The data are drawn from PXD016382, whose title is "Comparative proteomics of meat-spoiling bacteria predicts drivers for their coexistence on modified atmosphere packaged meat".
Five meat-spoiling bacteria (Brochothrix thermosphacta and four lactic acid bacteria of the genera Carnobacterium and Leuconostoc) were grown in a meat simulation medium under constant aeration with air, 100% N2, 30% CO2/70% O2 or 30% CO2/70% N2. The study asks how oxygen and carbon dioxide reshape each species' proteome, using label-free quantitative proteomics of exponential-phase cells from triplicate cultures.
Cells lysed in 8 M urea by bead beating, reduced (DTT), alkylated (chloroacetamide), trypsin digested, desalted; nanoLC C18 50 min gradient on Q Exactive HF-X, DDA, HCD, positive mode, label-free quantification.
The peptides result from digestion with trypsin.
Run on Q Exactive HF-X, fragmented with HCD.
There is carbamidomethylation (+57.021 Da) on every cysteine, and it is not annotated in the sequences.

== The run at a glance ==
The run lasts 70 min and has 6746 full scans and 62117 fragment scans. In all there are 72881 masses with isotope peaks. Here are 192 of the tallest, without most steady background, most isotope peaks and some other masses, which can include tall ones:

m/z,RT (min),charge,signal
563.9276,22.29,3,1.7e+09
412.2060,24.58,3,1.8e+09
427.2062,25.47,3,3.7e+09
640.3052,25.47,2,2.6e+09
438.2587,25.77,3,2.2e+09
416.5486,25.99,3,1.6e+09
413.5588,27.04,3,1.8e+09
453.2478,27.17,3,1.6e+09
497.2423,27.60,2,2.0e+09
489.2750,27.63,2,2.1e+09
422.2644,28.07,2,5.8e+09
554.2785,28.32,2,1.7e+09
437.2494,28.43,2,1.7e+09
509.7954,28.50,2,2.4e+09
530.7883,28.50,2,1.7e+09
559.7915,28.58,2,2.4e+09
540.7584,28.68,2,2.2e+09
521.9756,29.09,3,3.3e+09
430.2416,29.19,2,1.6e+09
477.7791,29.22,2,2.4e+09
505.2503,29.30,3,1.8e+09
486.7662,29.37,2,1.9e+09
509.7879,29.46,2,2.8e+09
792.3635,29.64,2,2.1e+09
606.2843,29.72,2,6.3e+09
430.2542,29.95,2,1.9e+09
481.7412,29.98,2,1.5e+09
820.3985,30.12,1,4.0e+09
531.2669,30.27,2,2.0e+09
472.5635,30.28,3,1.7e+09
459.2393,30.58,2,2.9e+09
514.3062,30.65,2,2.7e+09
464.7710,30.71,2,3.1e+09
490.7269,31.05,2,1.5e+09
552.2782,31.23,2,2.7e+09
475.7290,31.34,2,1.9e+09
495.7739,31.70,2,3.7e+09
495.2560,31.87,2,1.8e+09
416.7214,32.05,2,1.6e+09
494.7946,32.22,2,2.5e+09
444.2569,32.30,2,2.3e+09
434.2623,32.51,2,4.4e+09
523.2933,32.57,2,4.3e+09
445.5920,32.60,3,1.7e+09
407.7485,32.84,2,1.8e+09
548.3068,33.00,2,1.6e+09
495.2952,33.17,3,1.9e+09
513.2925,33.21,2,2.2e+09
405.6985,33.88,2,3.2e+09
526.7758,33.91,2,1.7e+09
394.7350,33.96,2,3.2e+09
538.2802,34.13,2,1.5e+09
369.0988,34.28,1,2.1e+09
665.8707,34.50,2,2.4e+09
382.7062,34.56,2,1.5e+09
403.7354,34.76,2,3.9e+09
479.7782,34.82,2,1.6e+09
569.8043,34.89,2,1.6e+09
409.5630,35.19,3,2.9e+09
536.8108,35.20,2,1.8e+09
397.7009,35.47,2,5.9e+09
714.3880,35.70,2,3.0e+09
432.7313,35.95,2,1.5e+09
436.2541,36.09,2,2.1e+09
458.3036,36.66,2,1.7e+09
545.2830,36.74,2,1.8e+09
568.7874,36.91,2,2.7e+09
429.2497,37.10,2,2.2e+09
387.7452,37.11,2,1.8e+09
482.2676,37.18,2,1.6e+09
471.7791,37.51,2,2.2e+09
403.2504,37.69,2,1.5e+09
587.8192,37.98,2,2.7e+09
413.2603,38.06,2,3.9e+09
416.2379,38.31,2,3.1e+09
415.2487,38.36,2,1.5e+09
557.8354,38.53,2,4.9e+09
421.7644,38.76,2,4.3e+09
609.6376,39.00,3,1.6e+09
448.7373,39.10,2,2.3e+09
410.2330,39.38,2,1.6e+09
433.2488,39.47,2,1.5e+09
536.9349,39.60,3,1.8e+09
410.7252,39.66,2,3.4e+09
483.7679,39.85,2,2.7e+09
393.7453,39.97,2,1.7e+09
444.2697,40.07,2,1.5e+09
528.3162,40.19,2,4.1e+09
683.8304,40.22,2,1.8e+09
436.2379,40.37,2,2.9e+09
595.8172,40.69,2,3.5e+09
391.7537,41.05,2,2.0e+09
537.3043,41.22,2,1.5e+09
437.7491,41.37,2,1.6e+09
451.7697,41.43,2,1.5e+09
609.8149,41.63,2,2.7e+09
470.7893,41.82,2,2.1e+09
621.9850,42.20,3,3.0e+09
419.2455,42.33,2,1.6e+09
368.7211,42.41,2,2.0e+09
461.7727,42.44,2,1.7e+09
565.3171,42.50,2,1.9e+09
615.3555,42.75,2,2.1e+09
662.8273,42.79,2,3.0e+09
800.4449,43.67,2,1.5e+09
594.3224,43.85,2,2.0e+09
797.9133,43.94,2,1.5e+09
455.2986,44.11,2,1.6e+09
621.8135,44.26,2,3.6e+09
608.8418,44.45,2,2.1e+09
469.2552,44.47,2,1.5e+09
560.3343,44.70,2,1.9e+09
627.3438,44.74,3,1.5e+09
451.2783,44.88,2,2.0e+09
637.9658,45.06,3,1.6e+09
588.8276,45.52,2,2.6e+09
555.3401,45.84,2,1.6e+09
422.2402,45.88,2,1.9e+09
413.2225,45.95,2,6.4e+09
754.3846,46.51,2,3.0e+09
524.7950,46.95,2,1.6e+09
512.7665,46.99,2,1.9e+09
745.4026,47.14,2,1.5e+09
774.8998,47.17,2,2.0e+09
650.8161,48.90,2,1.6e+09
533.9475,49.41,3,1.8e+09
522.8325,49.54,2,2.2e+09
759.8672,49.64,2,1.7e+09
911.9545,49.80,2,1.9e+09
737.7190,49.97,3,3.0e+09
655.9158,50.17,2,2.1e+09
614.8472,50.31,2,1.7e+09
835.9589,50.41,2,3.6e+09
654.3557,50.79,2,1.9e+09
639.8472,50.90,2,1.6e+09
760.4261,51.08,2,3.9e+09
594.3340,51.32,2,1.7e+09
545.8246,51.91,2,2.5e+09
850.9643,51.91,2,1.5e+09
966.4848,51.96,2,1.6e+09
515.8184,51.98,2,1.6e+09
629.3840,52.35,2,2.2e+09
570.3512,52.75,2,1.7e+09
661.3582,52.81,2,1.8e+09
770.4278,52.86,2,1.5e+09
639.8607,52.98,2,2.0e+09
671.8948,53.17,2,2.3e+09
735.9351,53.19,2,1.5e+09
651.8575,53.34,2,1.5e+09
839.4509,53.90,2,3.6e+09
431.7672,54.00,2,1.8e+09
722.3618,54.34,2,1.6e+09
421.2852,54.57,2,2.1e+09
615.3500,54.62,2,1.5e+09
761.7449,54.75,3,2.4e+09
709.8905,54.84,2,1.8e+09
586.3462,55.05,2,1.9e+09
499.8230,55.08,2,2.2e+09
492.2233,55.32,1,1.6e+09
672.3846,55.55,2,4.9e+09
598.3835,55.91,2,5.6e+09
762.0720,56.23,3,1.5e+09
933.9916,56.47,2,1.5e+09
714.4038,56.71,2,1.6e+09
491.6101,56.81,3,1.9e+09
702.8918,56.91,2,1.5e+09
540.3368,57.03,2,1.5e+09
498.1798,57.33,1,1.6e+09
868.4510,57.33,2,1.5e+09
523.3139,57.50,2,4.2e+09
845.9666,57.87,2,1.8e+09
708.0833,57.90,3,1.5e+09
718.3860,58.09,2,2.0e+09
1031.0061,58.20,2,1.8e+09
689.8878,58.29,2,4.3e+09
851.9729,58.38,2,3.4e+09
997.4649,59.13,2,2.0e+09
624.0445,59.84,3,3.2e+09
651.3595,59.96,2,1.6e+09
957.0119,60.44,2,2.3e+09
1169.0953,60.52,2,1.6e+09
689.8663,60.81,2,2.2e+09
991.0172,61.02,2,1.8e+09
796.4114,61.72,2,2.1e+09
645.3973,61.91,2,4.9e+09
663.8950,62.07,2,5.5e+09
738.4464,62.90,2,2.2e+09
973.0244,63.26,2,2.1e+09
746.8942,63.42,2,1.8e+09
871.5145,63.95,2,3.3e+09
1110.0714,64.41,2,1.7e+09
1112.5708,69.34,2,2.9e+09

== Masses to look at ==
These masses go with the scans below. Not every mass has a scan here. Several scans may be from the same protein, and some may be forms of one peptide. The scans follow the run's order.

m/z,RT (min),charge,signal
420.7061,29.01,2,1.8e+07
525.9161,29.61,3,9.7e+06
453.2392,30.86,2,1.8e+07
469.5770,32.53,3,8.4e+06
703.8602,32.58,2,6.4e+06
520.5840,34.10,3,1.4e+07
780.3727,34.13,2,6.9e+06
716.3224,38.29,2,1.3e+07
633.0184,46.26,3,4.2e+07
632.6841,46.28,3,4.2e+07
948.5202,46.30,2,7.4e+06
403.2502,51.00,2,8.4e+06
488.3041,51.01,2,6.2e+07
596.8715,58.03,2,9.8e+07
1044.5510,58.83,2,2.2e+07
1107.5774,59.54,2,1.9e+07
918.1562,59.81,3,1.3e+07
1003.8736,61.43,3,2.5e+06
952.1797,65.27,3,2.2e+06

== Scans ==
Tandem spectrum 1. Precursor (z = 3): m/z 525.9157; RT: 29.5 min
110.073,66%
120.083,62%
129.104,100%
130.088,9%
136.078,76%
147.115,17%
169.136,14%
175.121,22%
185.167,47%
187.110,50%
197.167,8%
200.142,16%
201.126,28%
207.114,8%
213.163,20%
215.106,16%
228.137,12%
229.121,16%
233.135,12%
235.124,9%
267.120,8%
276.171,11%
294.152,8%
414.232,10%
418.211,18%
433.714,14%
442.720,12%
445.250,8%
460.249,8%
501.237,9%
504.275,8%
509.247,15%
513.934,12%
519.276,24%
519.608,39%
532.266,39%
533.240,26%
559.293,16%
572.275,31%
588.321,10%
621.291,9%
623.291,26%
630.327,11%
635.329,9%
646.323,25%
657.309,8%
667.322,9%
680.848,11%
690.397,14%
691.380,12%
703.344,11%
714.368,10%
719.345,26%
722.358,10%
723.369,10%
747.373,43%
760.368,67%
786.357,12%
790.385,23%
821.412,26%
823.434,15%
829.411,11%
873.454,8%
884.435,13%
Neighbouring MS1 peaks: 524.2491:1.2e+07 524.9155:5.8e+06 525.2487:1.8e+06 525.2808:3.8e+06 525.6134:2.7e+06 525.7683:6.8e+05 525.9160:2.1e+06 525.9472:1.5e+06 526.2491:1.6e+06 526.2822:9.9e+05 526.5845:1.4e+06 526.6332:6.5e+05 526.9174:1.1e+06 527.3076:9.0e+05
Proposed peptide: KEQDAFAYNSQM[+15.9949]K
Posterior probability: 0.99
From: acetyl-CoA C-acetyltransferase (CKN69_05815, A0A7Z8G5I1)
Fragment annotation: 120.083 F immonium, 129.104 y1-H2O+, 130.088 y1-NH3+, 136.078 Y immonium, 147.115 y1+, 294.152 y2+, 445.250 y4-CH4SO+, 501.237 b4+, 509.247 y4+, 559.293 y5-CH4SO+, 572.275 b5+, 623.291 y5+, 719.345 b6+, 722.358 y6-CH4SO+, 786.357 y6+, 790.385 b7+
Likely also present: KLM[+15.9949]STIHTIDNER [z=3] - 175.121 y1+, 418.211 y3+, 533.240 y4+, 646.323 y5+, 690.397 b6+, 747.373 y6+, 884.435 y7+

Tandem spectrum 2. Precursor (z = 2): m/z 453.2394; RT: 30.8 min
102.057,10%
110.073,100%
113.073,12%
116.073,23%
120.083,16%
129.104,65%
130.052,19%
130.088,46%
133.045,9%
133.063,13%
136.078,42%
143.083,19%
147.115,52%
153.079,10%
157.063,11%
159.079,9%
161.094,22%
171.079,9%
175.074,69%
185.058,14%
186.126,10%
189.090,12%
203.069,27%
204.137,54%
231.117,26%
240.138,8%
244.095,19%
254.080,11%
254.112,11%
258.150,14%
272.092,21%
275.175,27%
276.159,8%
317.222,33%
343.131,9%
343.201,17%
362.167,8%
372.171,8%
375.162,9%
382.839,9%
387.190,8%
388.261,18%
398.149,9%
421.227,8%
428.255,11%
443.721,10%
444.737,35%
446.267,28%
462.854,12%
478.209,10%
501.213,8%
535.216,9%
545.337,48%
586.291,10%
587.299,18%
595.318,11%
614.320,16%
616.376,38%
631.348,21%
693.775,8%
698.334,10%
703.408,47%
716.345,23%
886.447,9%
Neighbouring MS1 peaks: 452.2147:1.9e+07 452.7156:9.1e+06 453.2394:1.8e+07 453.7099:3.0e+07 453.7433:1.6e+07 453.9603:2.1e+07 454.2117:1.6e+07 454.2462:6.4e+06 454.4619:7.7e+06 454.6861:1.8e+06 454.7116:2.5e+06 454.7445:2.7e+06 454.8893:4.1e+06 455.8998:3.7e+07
Proposed peptide: DSSAVELGK
Posterior probability: 0.99
From: acetyl-CoA C-acetyltransferase (CKN69_05815, A0A7Z8G5I1)
Fragment annotation: 102.057 E immonium, 129.104 y1-H2O+, 130.088 y1-NH3+, 147.115 y1+, 175.074 a2+, 185.058 b2-H2O+, 186.126 y2-H2O+, 203.069 b2+, 204.137 y2+, 240.138 internal SAV-H2O, 258.150 internal SAV, 272.092 b3-H2O+, 317.222 y3+, 343.131 b4-H2O+, 343.201 y7-H2O++, 387.190 internal SAVE, 428.255 y4-H2O+, 446.267 y4+, 545.337 y5+, 616.376 y6+, 703.408 y7+

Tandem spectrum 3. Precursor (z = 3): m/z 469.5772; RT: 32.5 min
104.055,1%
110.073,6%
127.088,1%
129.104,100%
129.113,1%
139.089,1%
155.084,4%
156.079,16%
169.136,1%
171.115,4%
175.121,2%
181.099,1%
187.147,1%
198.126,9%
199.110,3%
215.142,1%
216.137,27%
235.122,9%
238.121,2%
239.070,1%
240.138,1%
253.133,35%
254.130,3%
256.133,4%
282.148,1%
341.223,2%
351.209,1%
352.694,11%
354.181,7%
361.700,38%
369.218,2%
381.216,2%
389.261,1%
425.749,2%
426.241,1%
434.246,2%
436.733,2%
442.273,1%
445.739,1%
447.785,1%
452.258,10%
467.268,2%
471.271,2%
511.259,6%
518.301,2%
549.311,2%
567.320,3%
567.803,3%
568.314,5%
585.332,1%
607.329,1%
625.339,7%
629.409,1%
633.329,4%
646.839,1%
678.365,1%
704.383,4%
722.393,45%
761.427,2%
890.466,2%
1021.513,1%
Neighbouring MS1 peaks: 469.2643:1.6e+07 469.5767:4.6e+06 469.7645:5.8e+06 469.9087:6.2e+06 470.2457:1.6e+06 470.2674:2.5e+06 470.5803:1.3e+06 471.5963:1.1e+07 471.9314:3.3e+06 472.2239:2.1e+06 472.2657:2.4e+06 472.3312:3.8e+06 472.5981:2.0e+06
Proposed peptide: NGTLMEKDETIR
Posterior probability: 0.90
From: acetyl-CoA C-acetyltransferase (CKN69_05815, A0A7Z8G5I1)
Fragment annotation: 104.055 M immonium, 175.121 y1+, 381.216 y6++, 436.733 y7-H2O++, 445.739 y7++, 511.259 y8++, 518.301 y4+, 567.803 y9++, 633.329 y5+, 646.839 y11++, 761.427 y6+, 890.466 y7+, 1021.513 y8+

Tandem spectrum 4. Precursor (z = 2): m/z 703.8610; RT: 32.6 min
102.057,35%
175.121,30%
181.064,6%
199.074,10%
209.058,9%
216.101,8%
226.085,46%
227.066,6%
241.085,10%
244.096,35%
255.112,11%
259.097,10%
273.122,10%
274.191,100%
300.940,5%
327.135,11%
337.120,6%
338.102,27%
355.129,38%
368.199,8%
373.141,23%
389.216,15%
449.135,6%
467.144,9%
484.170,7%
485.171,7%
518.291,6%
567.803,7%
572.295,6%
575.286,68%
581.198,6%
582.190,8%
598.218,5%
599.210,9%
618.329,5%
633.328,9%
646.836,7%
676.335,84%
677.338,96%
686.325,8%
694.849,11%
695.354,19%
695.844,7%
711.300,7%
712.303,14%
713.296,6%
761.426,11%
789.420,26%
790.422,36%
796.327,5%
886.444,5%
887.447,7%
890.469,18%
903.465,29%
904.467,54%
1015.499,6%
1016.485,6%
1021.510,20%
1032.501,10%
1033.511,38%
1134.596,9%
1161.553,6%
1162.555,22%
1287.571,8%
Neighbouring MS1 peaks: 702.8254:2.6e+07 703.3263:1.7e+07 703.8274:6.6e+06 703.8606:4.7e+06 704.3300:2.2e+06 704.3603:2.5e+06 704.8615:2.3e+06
The same neutral mass as scan 3, at another charge and at about the same time. Shared peaks include that scan's y1+, y5+, y6+, y7+, y8+, y9++ and y11++.
Proposed peptide: NGTLMEKDETIR
Posterior probability: 0.90
From: acetyl-CoA C-acetyltransferase (CKN69_05815, A0A7Z8G5I1)
Fragment annotation: 102.057 E immonium, 175.121 y1+, 255.112 b3-H2O+, 273.122 b3+, 368.199 b4-H2O+, 567.803 y9++, 618.329 y10++, 633.328 y5+, 646.836 y11++, 694.849 parent-H2O++, 761.426 y6+, 890.469 y7+, 1021.510 y8+, 1134.596 y9+
Likely also present: ENEENLTGEDVR [z=2] - 244.096 b2+, 274.191 y2+, 373.141 b3+, 389.216 y3+, 575.286 y5+, 676.335 y6+, 789.420 y7+, 903.465 y8+, 1032.501 y9+, 1161.553 y10+

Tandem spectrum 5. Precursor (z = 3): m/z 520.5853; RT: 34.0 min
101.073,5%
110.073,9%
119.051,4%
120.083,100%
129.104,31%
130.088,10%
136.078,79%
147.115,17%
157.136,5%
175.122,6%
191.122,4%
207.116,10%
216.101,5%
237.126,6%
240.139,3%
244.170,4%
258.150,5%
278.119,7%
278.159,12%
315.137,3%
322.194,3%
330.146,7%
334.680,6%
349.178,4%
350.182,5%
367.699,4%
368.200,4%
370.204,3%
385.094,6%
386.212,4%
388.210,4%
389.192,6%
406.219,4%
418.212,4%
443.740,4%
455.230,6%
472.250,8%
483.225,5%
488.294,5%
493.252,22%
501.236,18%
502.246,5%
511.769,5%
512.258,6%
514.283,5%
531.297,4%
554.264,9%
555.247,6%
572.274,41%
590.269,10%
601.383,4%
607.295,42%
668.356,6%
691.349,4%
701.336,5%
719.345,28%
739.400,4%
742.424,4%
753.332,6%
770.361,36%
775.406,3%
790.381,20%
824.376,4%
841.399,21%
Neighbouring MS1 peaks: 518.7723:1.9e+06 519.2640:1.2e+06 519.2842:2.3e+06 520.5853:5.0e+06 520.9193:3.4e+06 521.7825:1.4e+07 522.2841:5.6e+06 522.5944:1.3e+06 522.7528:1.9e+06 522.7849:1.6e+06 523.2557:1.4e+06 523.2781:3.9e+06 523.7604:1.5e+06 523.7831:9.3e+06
Against scan 1, this peptide measures about 15.99 Da lighter. Recurring here: scan 1's b4+, b5+, b6+, b7+ and y1+. Shifted by that mass: that scan's y2+ to 278.159, y4+ to 493.252, y5+ to 607.295, y6+ to 770.361.
Proposed peptide: KEQDAFAYNSQMK
Posterior probability: 0.99
From: acetyl-CoA C-acetyltransferase (CKN69_05815, A0A7Z8G5I1)
Fragment annotation: 101.073 Q immonium, 120.083 F immonium, 129.104 y1-H2O+, 130.088 y1-NH3+, 136.078 Y immonium, 147.115 y1+, 216.101 internal SQ, 240.139 b2-H2O+, 258.150 b2+, 278.119 internal YN, 278.159 y2+, 315.137 internal QDA, 330.146 internal NSQ, 368.200 b3-H2O+, 386.212 b3+, 388.210 y3-H2O+, 389.192 y3-NH3+, 406.219 y3+, 483.225 b4-H2O+, 493.252 y4+, 501.236 b4+, 554.264 b5-H2O+, 555.247 b5-NH3+, 572.274 b5+, 590.269 y5-NH3+, 607.295 y5+, 691.349 a6+, 701.336 b6-H2O+, 719.345 b6+, 753.332 y6-NH3+, 770.361 y6+, 790.381 b7+, 824.376 y7-NH3+, 841.399 y7+

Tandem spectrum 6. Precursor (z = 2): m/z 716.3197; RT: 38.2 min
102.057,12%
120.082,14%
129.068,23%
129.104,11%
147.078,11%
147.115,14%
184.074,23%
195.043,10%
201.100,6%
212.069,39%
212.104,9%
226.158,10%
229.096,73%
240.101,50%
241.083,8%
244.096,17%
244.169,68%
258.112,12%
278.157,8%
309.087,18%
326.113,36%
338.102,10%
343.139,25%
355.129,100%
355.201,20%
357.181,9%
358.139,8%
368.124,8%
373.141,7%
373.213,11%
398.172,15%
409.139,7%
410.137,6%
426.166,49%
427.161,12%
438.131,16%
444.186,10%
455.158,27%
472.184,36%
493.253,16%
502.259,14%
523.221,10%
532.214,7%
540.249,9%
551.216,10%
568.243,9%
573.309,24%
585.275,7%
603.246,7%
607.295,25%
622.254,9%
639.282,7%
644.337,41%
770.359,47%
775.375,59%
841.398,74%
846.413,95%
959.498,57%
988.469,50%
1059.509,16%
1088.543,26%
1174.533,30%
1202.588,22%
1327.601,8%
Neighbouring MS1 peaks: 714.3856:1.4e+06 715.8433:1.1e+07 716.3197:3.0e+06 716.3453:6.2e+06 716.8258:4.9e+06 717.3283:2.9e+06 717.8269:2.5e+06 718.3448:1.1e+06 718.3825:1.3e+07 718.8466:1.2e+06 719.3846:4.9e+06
Against scan 5, the neutral mass is about 128.11 Da lighter. The peaks in common include scan 5's y1+, y2+, y4+, y5+, y6+ and y7+.
Proposed peptide: EQDAFAYNSQMK
Posterior probability: 0.90
From: acetyl-CoA C-acetyltransferase (CKN69_05815, A0A7Z8G5I1)
Fragment annotation: 102.057 a1+, 120.082 F immonium, 129.104 y1-H2O+, 147.115 y1+, 240.101 b2-H2O+, 241.083 b2-NH3+, 258.112 b2+, 278.157 y2+, 355.129 b3-H2O+, 373.141 b3+, 426.166 b4-H2O+, 493.253 y4+, 607.295 y5+, 770.359 y6+, 841.398 y7+, 988.469 y8+, 1059.509 y9+, 1174.533 y10+

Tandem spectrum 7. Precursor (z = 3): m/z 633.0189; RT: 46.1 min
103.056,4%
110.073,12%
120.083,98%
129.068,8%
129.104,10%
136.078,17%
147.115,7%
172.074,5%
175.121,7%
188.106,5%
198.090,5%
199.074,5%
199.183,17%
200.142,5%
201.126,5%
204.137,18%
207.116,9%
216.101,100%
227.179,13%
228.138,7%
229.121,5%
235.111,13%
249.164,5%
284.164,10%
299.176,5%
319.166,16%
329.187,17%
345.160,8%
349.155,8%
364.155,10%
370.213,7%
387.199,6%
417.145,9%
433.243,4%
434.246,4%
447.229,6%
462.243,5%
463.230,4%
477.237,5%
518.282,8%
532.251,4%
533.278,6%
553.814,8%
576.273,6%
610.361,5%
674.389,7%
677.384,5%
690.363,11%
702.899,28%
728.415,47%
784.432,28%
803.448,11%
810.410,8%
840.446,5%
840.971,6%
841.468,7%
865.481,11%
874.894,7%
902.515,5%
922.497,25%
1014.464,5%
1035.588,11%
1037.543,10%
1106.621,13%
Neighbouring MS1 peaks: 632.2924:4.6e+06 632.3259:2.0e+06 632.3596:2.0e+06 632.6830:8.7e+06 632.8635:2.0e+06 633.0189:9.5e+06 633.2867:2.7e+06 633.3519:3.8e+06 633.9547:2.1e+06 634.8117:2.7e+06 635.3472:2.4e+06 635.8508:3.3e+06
Proposed peptide: TNIYGGAIALGHPIGASGAR selected as M+1
Posterior probability: 0.99
From: acetyl-CoA C-acetyltransferase (CKN69_05815, A0A7Z8G5I1)
Fragment annotation: 110.073 H immonium, 129.068 internal GA, 136.078 Y immonium, 175.121 y1+, 188.106 a2+, 198.090 b2-H2O+, 199.074 b2-NH3+, 200.142 internal NI-CO, 216.101 b2+, 228.138 internal NI, 299.176 internal GGAI, 329.187 b3+, 349.155 internal YGGA, 433.243 y9++, 532.251 b5-NH3+, 553.814 y12++, 610.361 y13++, 674.389 y15++, 702.899 y16++, 728.415 y8+, 784.432 y17++, 840.971 y18++, 841.468 y18++ 13C, 865.481 y9+, 922.497 y10+, 1035.588 y11+, 1106.621 y12+

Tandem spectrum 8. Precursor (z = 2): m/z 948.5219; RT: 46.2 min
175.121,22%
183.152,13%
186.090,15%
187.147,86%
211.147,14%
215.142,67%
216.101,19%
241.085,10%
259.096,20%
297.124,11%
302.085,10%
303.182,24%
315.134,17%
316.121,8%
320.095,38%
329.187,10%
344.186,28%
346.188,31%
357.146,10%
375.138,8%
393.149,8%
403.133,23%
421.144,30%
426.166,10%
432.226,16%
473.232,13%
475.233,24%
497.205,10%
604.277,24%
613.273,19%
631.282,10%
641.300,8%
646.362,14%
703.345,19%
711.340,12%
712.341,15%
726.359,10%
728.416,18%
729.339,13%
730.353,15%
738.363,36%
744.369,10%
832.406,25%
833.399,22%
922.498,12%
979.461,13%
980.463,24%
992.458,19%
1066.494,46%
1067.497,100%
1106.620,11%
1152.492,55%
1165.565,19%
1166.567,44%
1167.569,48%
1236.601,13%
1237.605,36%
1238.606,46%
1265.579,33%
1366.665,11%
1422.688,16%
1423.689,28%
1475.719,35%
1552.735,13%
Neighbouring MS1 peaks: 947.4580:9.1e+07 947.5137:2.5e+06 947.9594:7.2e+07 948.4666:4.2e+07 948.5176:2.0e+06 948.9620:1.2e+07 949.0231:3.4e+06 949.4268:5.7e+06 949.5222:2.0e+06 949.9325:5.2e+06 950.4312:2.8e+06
Proposed peptide: TNIYGGAIALGHPIGASGAR
Posterior probability: 0.90
From: acetyl-CoA C-acetyltransferase (CKN69_05815, A0A7Z8G5I1)
Fragment annotation: 175.121 y1+, 216.101 b2+, 303.182 y3+, 329.187 b3+, 728.416 y8+, 922.498 y10+, 1106.620 y12+
Likely also present: TLEEGQAVSFEVEEGNR [z=2] - 215.142 b2+, 344.186 b3+, 346.188 y3+, 473.232 b4+, 475.233 y4+, 604.277 y5+, 703.345 y6+, 979.461 y8+, 1066.494 y9+, 1165.565 y10+, 1236.601 y11+

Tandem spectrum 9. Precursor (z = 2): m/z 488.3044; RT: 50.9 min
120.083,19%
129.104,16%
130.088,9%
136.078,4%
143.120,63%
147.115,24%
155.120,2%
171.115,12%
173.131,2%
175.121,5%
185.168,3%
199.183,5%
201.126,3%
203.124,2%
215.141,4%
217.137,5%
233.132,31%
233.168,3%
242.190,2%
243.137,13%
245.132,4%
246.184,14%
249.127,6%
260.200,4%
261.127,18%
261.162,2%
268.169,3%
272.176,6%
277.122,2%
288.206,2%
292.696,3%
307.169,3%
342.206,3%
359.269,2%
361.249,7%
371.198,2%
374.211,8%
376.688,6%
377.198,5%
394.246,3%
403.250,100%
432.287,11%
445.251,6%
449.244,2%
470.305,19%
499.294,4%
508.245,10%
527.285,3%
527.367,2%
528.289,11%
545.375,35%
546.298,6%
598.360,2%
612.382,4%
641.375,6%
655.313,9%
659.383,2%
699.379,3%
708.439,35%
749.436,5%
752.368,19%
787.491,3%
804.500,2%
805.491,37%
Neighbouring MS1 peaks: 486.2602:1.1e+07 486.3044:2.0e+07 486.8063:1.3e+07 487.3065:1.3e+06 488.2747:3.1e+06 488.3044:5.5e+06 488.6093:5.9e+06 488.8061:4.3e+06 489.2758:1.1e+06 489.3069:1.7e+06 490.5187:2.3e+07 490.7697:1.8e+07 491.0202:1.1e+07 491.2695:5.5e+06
Proposed peptide: GIPYLATIK
Posterior probability: 0.99
From: acetyl-CoA C-acetyltransferase (CKN69_05815, A0A7Z8G5I1)
Fragment annotation: 129.104 y1-H2O+, 130.088 y1-NH3+, 136.078 Y immonium, 143.120 a2+, 147.115 y1+, 171.115 b2+, 215.141 internal TI, 233.132 internal PY-CO, 242.190 y2-H2O+, 260.200 y2+, 261.127 internal PY, 268.169 b3+, 361.249 y3+, 374.211 internal IPY, 394.246 y7-H2O++, 403.250 y7++, 432.287 y4+, 445.251 internal PYLA, 449.244 internal YLAT, 527.367 y5-H2O+, 545.375 y5+, 546.298 internal PYLAT, 659.383 internal PYLATI, 708.439 y6+, 805.491 y7+

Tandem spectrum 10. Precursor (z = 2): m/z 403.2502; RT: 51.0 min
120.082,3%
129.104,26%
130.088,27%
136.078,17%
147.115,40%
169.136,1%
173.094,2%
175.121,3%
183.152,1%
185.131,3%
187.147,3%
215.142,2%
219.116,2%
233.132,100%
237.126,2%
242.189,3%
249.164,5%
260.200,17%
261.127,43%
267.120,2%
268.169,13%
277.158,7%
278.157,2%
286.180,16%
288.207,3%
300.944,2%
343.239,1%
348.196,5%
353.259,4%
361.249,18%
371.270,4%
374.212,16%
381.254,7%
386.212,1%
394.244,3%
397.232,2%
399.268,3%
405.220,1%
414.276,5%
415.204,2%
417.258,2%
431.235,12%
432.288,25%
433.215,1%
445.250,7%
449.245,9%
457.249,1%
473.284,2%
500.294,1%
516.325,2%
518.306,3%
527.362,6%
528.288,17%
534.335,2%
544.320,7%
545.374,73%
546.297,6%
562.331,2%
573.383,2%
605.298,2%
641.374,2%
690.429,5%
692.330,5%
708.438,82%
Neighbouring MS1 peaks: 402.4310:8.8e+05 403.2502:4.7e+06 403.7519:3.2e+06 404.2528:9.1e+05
Compared with scan 9, this peptide measures about 170.11 Da lighter. The two peak together, so the shorter may have broken off the longer in the ion source. Shared peaks include that scan's y1+, y2+, y3+, y4+, y5+ and y6+.
Proposed peptide: PYLATIK
Posterior probability: 0.99
From: acetyl-CoA C-acetyltransferase (CKN69_05815, A0A7Z8G5I1)
Fragment annotation: 129.104 y1-H2O+, 130.088 y1-NH3+, 136.078 Y immonium, 147.115 y1+, 173.094 internal AT, 185.131 internal LA, 187.147 internal TI-CO, 215.142 internal TI, 233.132 a2+, 242.189 y2-H2O+, 249.164 internal YL-CO, 260.200 y2+, 261.127 b2+, 268.169 internal LAT-H2O, 277.158 internal YL, 286.180 internal LAT, 343.239 y3-H2O+, 348.196 internal YLA, 361.249 y3+, 374.212 b3+, 394.244 parent-H2O++, 399.268 internal LATI, 414.276 y4-H2O+, 417.258 a4+, 432.288 y4+, 445.250 b4+, 449.245 internal YLAT, 518.306 a5+, 527.362 y5-H2O+, 528.288 b5-H2O+, 545.374 y5+, 546.297 b5+, 641.374 b6-H2O+, 690.429 y6-H2O+, 708.438 y6+

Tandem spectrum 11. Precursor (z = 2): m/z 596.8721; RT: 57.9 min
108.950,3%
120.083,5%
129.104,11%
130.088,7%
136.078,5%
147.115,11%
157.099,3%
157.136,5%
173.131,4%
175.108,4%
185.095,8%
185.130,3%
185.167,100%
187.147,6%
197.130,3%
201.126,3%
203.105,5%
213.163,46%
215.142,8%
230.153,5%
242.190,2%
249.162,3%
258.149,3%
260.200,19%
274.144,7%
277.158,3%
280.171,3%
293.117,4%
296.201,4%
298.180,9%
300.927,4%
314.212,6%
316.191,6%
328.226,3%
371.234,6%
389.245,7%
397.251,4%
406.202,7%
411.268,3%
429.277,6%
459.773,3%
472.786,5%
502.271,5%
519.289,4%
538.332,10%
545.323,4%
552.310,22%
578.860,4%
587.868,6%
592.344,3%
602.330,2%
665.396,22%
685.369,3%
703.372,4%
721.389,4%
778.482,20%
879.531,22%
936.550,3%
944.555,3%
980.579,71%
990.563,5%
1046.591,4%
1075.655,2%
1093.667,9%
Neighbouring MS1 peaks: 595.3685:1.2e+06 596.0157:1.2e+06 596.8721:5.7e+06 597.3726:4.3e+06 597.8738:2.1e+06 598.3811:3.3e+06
Proposed peptide: VLTTLLYELK
Posterior probability: 0.99
From: acetyl-CoA C-acetyltransferase (CKN69_05815, A0A7Z8G5I1)
Fragment annotation: 129.104 y1-H2O+, 130.088 y1-NH3+, 136.078 Y immonium, 147.115 y1+, 175.108 internal TT-CO, 185.095 internal TT-H2O, 185.167 a2+, 187.147 internal LT-CO, 197.130 internal LT-H2O, 203.105 internal TT, 213.163 b2+, 215.142 internal LT, 242.190 y2-H2O+, 249.162 internal LY-CO, 260.200 y2+, 277.158 internal LY, 293.117 internal YE, 296.201 b3-H2O+, 298.180 internal LTT-H2O, 314.212 b3+, 316.191 internal LTT, 328.226 internal TLL, 371.234 y3-H2O+, 389.245 y3+, 397.251 b4-H2O+, 406.202 internal LYE, 429.277 internal LTTL, 519.289 internal LLYE, 538.332 y9-H2O++, 552.310 y4+, 587.868 parent-H2O++, 665.396 y5+, 778.482 y6+, 879.531 y7+, 980.579 y8+, 1075.655 y9-H2O+, 1093.667 y9+

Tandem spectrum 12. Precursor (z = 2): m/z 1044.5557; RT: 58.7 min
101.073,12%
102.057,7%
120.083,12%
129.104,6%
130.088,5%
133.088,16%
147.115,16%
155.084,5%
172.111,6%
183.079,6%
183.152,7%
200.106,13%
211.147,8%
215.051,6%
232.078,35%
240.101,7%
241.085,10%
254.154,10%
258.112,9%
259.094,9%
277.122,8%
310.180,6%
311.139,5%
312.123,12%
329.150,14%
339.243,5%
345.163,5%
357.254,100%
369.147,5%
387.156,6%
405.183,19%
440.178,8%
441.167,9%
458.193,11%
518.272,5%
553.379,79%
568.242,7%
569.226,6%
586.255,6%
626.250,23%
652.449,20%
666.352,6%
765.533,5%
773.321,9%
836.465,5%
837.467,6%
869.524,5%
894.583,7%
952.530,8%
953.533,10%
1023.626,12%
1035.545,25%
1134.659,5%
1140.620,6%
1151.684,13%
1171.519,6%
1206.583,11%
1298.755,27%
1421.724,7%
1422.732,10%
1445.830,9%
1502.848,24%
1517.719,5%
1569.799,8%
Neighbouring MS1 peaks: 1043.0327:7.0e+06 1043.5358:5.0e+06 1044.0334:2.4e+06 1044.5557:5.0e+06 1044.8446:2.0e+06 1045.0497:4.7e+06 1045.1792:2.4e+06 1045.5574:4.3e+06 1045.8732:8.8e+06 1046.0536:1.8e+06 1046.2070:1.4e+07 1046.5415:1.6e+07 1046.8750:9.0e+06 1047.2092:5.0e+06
Proposed peptide: QAEEQGFFQEEIVPVPLK
Posterior probability: 0.99
From: acetyl-CoA C-acetyltransferase (CKN69_05815, A0A7Z8G5I1)
Fragment annotation: 101.073 a1+, 102.057 E immonium, 120.083 F immonium, 129.104 y1-H2O+, 130.088 y1-NH3+, 147.115 y1+, 172.111 a2+, 183.079 b2-NH3+, 183.152 internal PL-CO, 200.106 b2+, 211.147 internal PL, 240.101 internal EQ-H2O, 241.085 internal EE-H2O, 258.112 internal EQ, 259.094 internal EE, 311.139 b3-H2O+, 312.123 b3-NH3+, 329.150 b3+, 339.243 y3-H2O+, 357.254 y3+, 369.147 internal EEQ-H2O, 387.156 internal EEQ, 441.167 b4-NH3+, 458.193 b4+, 553.379 y5+, 568.242 b5-H2O+, 569.226 b5-NH3+, 586.255 b5+, 626.250 b6-NH3+, 652.449 y6+, 765.533 y7+, 773.321 b7-NH3+, 894.583 y8+, 1023.626 y9+, 1035.545 parent-H2O++, 1134.659 y10-NH3+, 1151.684 y10+, 1298.755 y11+, 1445.830 y12+, 1502.848 y13+, 1517.719 b13-H2O+
Likely also present: FEQLFGNGNELGLNIEYK [z=2] - 277.122 b2+, 310.180 y2+, 405.183 b3+, 518.272 b4+, 666.352 y5+, 836.465 y7+

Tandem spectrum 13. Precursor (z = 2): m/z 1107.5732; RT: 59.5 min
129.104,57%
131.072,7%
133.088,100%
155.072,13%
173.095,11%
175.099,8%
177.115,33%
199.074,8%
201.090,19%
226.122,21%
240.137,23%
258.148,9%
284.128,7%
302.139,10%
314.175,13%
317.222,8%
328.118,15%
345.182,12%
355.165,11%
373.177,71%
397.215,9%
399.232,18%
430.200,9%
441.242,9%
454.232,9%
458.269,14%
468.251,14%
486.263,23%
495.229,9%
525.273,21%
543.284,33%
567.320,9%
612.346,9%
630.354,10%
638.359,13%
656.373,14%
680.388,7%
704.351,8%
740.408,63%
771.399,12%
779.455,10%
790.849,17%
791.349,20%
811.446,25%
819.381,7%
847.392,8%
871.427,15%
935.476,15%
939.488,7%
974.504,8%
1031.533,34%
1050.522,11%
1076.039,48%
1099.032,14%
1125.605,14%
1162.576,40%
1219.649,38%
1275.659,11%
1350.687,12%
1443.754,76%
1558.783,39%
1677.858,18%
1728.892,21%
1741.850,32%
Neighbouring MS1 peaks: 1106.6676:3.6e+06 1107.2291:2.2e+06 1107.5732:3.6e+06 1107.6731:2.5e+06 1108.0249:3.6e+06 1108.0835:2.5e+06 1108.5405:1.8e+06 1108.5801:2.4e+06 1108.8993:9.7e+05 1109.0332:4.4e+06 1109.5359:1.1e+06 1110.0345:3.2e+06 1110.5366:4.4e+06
Proposed peptide: ATAEIGIDPAIMGYAPYYAVK
Posterior probability: 0.99
From: acetyl-CoA C-acetyltransferase (CKN69_05815, A0A7Z8G5I1)
Fragment annotation: 129.104 y1-H2O+, 173.095 b2+, 201.090 internal AE, 226.122 b3-H2O+, 284.128 internal DPA, 302.139 internal TAE, 314.175 internal AEI, 317.222 y3+, 345.182 a4+, 355.165 b4-H2O+, 373.177 b4+, 397.215 internal IDPA, 399.232 internal IGID, 458.269 a5+, 468.251 b5-H2O+, 486.263 b5+, 495.229 internal YAPY, 525.273 b6-H2O+, 543.284 b6+, 638.359 b7-H2O+, 656.373 b7+, 740.408 y6+, 771.399 b8+, 811.446 y7+, 939.488 b10+, 974.504 y8+, 1031.533 y9+, 1162.576 y10+, 1275.659 y11+, 1443.754 y13+, 1558.783 y14+, 1728.892 y16+

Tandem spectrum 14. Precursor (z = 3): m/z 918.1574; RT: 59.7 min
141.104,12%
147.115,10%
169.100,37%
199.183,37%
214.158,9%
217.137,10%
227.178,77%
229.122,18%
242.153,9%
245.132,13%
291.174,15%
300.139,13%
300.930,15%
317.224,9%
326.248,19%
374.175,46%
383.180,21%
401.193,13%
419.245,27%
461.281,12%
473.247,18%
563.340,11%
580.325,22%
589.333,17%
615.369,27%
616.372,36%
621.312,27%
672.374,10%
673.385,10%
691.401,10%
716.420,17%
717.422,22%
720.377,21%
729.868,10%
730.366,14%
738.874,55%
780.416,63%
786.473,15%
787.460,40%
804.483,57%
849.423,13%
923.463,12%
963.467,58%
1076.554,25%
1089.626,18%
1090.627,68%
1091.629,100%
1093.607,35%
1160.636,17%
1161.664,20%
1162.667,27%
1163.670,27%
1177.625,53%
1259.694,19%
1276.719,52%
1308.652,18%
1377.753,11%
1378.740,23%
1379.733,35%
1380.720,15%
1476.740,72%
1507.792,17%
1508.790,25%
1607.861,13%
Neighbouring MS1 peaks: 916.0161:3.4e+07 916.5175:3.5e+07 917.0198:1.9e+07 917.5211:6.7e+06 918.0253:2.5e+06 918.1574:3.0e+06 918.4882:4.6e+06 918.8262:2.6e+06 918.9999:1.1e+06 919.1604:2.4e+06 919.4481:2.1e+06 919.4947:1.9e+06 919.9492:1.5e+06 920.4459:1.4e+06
Proposed peptide: QIAIHAGIPFEVPAMTINEVCGSGLK
Posterior probability: 0.99
From: acetyl-CoA C-acetyltransferase (CKN69_05815, A0A7Z8G5I1)
Fragment annotation: 147.115 y1+, 214.158 a2+, 242.153 b2+, 300.139 internal PAM, 317.224 y3+, 374.175 internal PFE, 401.193 internal PAMT, 461.281 y5+, 473.247 internal PFEV, 563.340 b5+, 580.325 b11-H2O++, 589.333 b11++, 616.372 b6-H2O+, 621.312 y6+, 673.385 b7-H2O+, 691.401 b7+, 720.377 y7+, 729.868 y14-H2O++, 730.366 y14-NH3++, 738.874 y14++, 786.473 b8-H2O+, 787.460 b8-NH3+, 804.483 b8+, 849.423 y8+, 963.467 y9+, 1076.554 y10+, 1160.636 b11-NH3+, 1177.625 y11+, 1259.694 b12-NH3+, 1276.719 b12+, 1308.652 y12+, 1476.740 y14+

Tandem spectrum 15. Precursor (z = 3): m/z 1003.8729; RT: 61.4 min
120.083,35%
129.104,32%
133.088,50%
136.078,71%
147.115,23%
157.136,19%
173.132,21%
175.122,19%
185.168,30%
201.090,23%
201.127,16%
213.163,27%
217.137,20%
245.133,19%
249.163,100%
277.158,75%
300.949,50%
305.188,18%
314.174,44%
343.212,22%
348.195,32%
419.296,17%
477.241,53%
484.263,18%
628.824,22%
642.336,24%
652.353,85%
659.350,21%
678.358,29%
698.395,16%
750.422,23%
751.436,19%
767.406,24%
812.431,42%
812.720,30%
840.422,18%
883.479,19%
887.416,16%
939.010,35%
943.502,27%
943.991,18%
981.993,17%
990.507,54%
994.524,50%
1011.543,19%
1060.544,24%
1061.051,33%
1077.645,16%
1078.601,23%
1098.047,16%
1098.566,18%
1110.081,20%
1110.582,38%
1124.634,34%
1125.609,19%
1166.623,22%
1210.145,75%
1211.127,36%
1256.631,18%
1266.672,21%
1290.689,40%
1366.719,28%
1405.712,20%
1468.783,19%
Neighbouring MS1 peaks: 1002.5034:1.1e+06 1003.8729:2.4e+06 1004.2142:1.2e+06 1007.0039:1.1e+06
Proposed peptide: RANIETSDIQQVIFGNVLQAGLGQNPAR
Posterior probability: 0.90
From: acetyl-CoA C-acetyltransferase (CKN69_05815, A0A7Z8G5I1)
Fragment annotation: 120.083 F immonium, 175.122 y1+, 343.212 y3+, 628.824 b11++, 642.336 y6+, 678.358 b12++, 812.431 y8+, 883.479 y9+, 887.416 b8+, 943.502 b17++, 994.524 y10-NH3+, 1011.543 y10+, 1110.582 b10-H2O+, 1124.634 y11+, 1256.631 b11+, 1468.783 b13+
Likely also present: YLAEISLVDQPFVKDPDQTVGQFLASK [z=3] - 147.115 y1+, 277.158 b2+, 348.195 b3+, 477.241 b4+, 750.422 y7+, 1078.601 y10+, 1405.712 y13+

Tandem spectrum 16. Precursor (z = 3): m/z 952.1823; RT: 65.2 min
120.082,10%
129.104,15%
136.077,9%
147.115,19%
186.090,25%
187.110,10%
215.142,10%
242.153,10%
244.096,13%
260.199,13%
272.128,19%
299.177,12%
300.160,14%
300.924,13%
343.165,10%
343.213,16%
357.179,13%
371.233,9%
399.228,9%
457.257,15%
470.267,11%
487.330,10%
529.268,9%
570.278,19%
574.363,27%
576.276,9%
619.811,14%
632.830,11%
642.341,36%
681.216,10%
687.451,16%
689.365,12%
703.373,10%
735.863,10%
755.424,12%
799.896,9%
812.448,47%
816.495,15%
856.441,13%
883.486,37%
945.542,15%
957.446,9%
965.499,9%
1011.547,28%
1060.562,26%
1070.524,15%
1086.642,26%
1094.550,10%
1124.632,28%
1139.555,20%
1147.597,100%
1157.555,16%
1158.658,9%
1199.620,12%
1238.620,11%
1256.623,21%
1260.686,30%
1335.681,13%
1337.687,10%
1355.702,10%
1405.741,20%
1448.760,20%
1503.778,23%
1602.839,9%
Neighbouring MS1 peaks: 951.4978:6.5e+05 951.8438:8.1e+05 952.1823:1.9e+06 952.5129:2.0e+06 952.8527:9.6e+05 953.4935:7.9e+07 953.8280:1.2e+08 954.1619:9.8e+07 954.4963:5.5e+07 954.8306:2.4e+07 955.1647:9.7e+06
Proposed peptide: ANIETSDIQQVIFGNVLQAGLGQNPAR selected as M+1
Posterior probability: 0.85
From: acetyl-CoA C-acetyltransferase (CKN69_05815, A0A7Z8G5I1)
Fragment annotation: 120.082 F immonium, 186.090 b2+, 242.153 internal AGL, 299.177 b3+, 343.213 y3+, 357.179 internal NIE, 457.257 y4+, 529.268 b5+, 642.341 y6+, 755.424 y7+, 812.448 y8+, 883.486 y9+, 1011.547 y10+, 1124.632 y11+

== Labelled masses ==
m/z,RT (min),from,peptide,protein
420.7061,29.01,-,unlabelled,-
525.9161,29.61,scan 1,KEQDAFAYNSQM[+15.9949]K,acetyl-CoA C-acetyltransferase (A0A7Z8G5I1)
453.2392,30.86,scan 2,DSSAVELGK,acetyl-CoA C-acetyltransferase (A0A7Z8G5I1)
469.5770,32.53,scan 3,NGTLMEKDETIR,acetyl-CoA C-acetyltransferase (A0A7Z8G5I1)
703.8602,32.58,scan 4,NGTLMEKDETIR,acetyl-CoA C-acetyltransferase (A0A7Z8G5I1)
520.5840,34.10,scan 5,KEQDAFAYNSQMK,acetyl-CoA C-acetyltransferase (A0A7Z8G5I1)
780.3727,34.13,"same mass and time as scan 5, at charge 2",KEQDAFAYNSQMK,acetyl-CoA C-acetyltransferase (A0A7Z8G5I1)
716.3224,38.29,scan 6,EQDAFAYNSQMK,acetyl-CoA C-acetyltransferase (A0A7Z8G5I1)
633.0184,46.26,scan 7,TNIYGGAIALGHPIGASGAR selected as M+1,acetyl-CoA C-acetyltransferase (A0A7Z8G5I1)
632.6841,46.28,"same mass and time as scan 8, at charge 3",TNIYGGAIALGHPIGASGAR,acetyl-CoA C-acetyltransferase (A0A7Z8G5I1)
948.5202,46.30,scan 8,TNIYGGAIALGHPIGASGAR,acetyl-CoA C-acetyltransferase (A0A7Z8G5I1)
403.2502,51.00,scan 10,PYLATIK,acetyl-CoA C-acetyltransferase (A0A7Z8G5I1)
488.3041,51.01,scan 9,GIPYLATIK,acetyl-CoA C-acetyltransferase (A0A7Z8G5I1)
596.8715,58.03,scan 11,VLTTLLYELK,acetyl-CoA C-acetyltransferase (A0A7Z8G5I1)
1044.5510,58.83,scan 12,QAEEQGFFQEEIVPVPLK,acetyl-CoA C-acetyltransferase (A0A7Z8G5I1)
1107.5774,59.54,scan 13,ATAEIGIDPAIMGYAPYYAVK,acetyl-CoA C-acetyltransferase (A0A7Z8G5I1)
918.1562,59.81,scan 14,QIAIHAGIPFEVPAMTINEVCGSGLK,acetyl-CoA C-acetyltransferase (A0A7Z8G5I1)
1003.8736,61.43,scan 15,RANIETSDIQQVIFGNVLQAGLGQNPAR,acetyl-CoA C-acetyltransferase (A0A7Z8G5I1)
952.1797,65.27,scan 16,ANIETSDIQQVIFGNVLQAGLGQNPAR selected as M+1,acetyl-CoA C-acetyltransferase (A0A7Z8G5I1)

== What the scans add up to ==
- Scans 1, 2, 3, 4, 5, 6, 7, 8, 9, 10, 11, 12, 13, 14, 15 and 16: 13 peptides of acetyl-CoA C-acetyltransferase (CKN69_05815, A0A7Z8G5I1). These scans cover residues 23-31, 40-93, 173-185, 188-217, 265-294 and 334-363 of its 389 residues.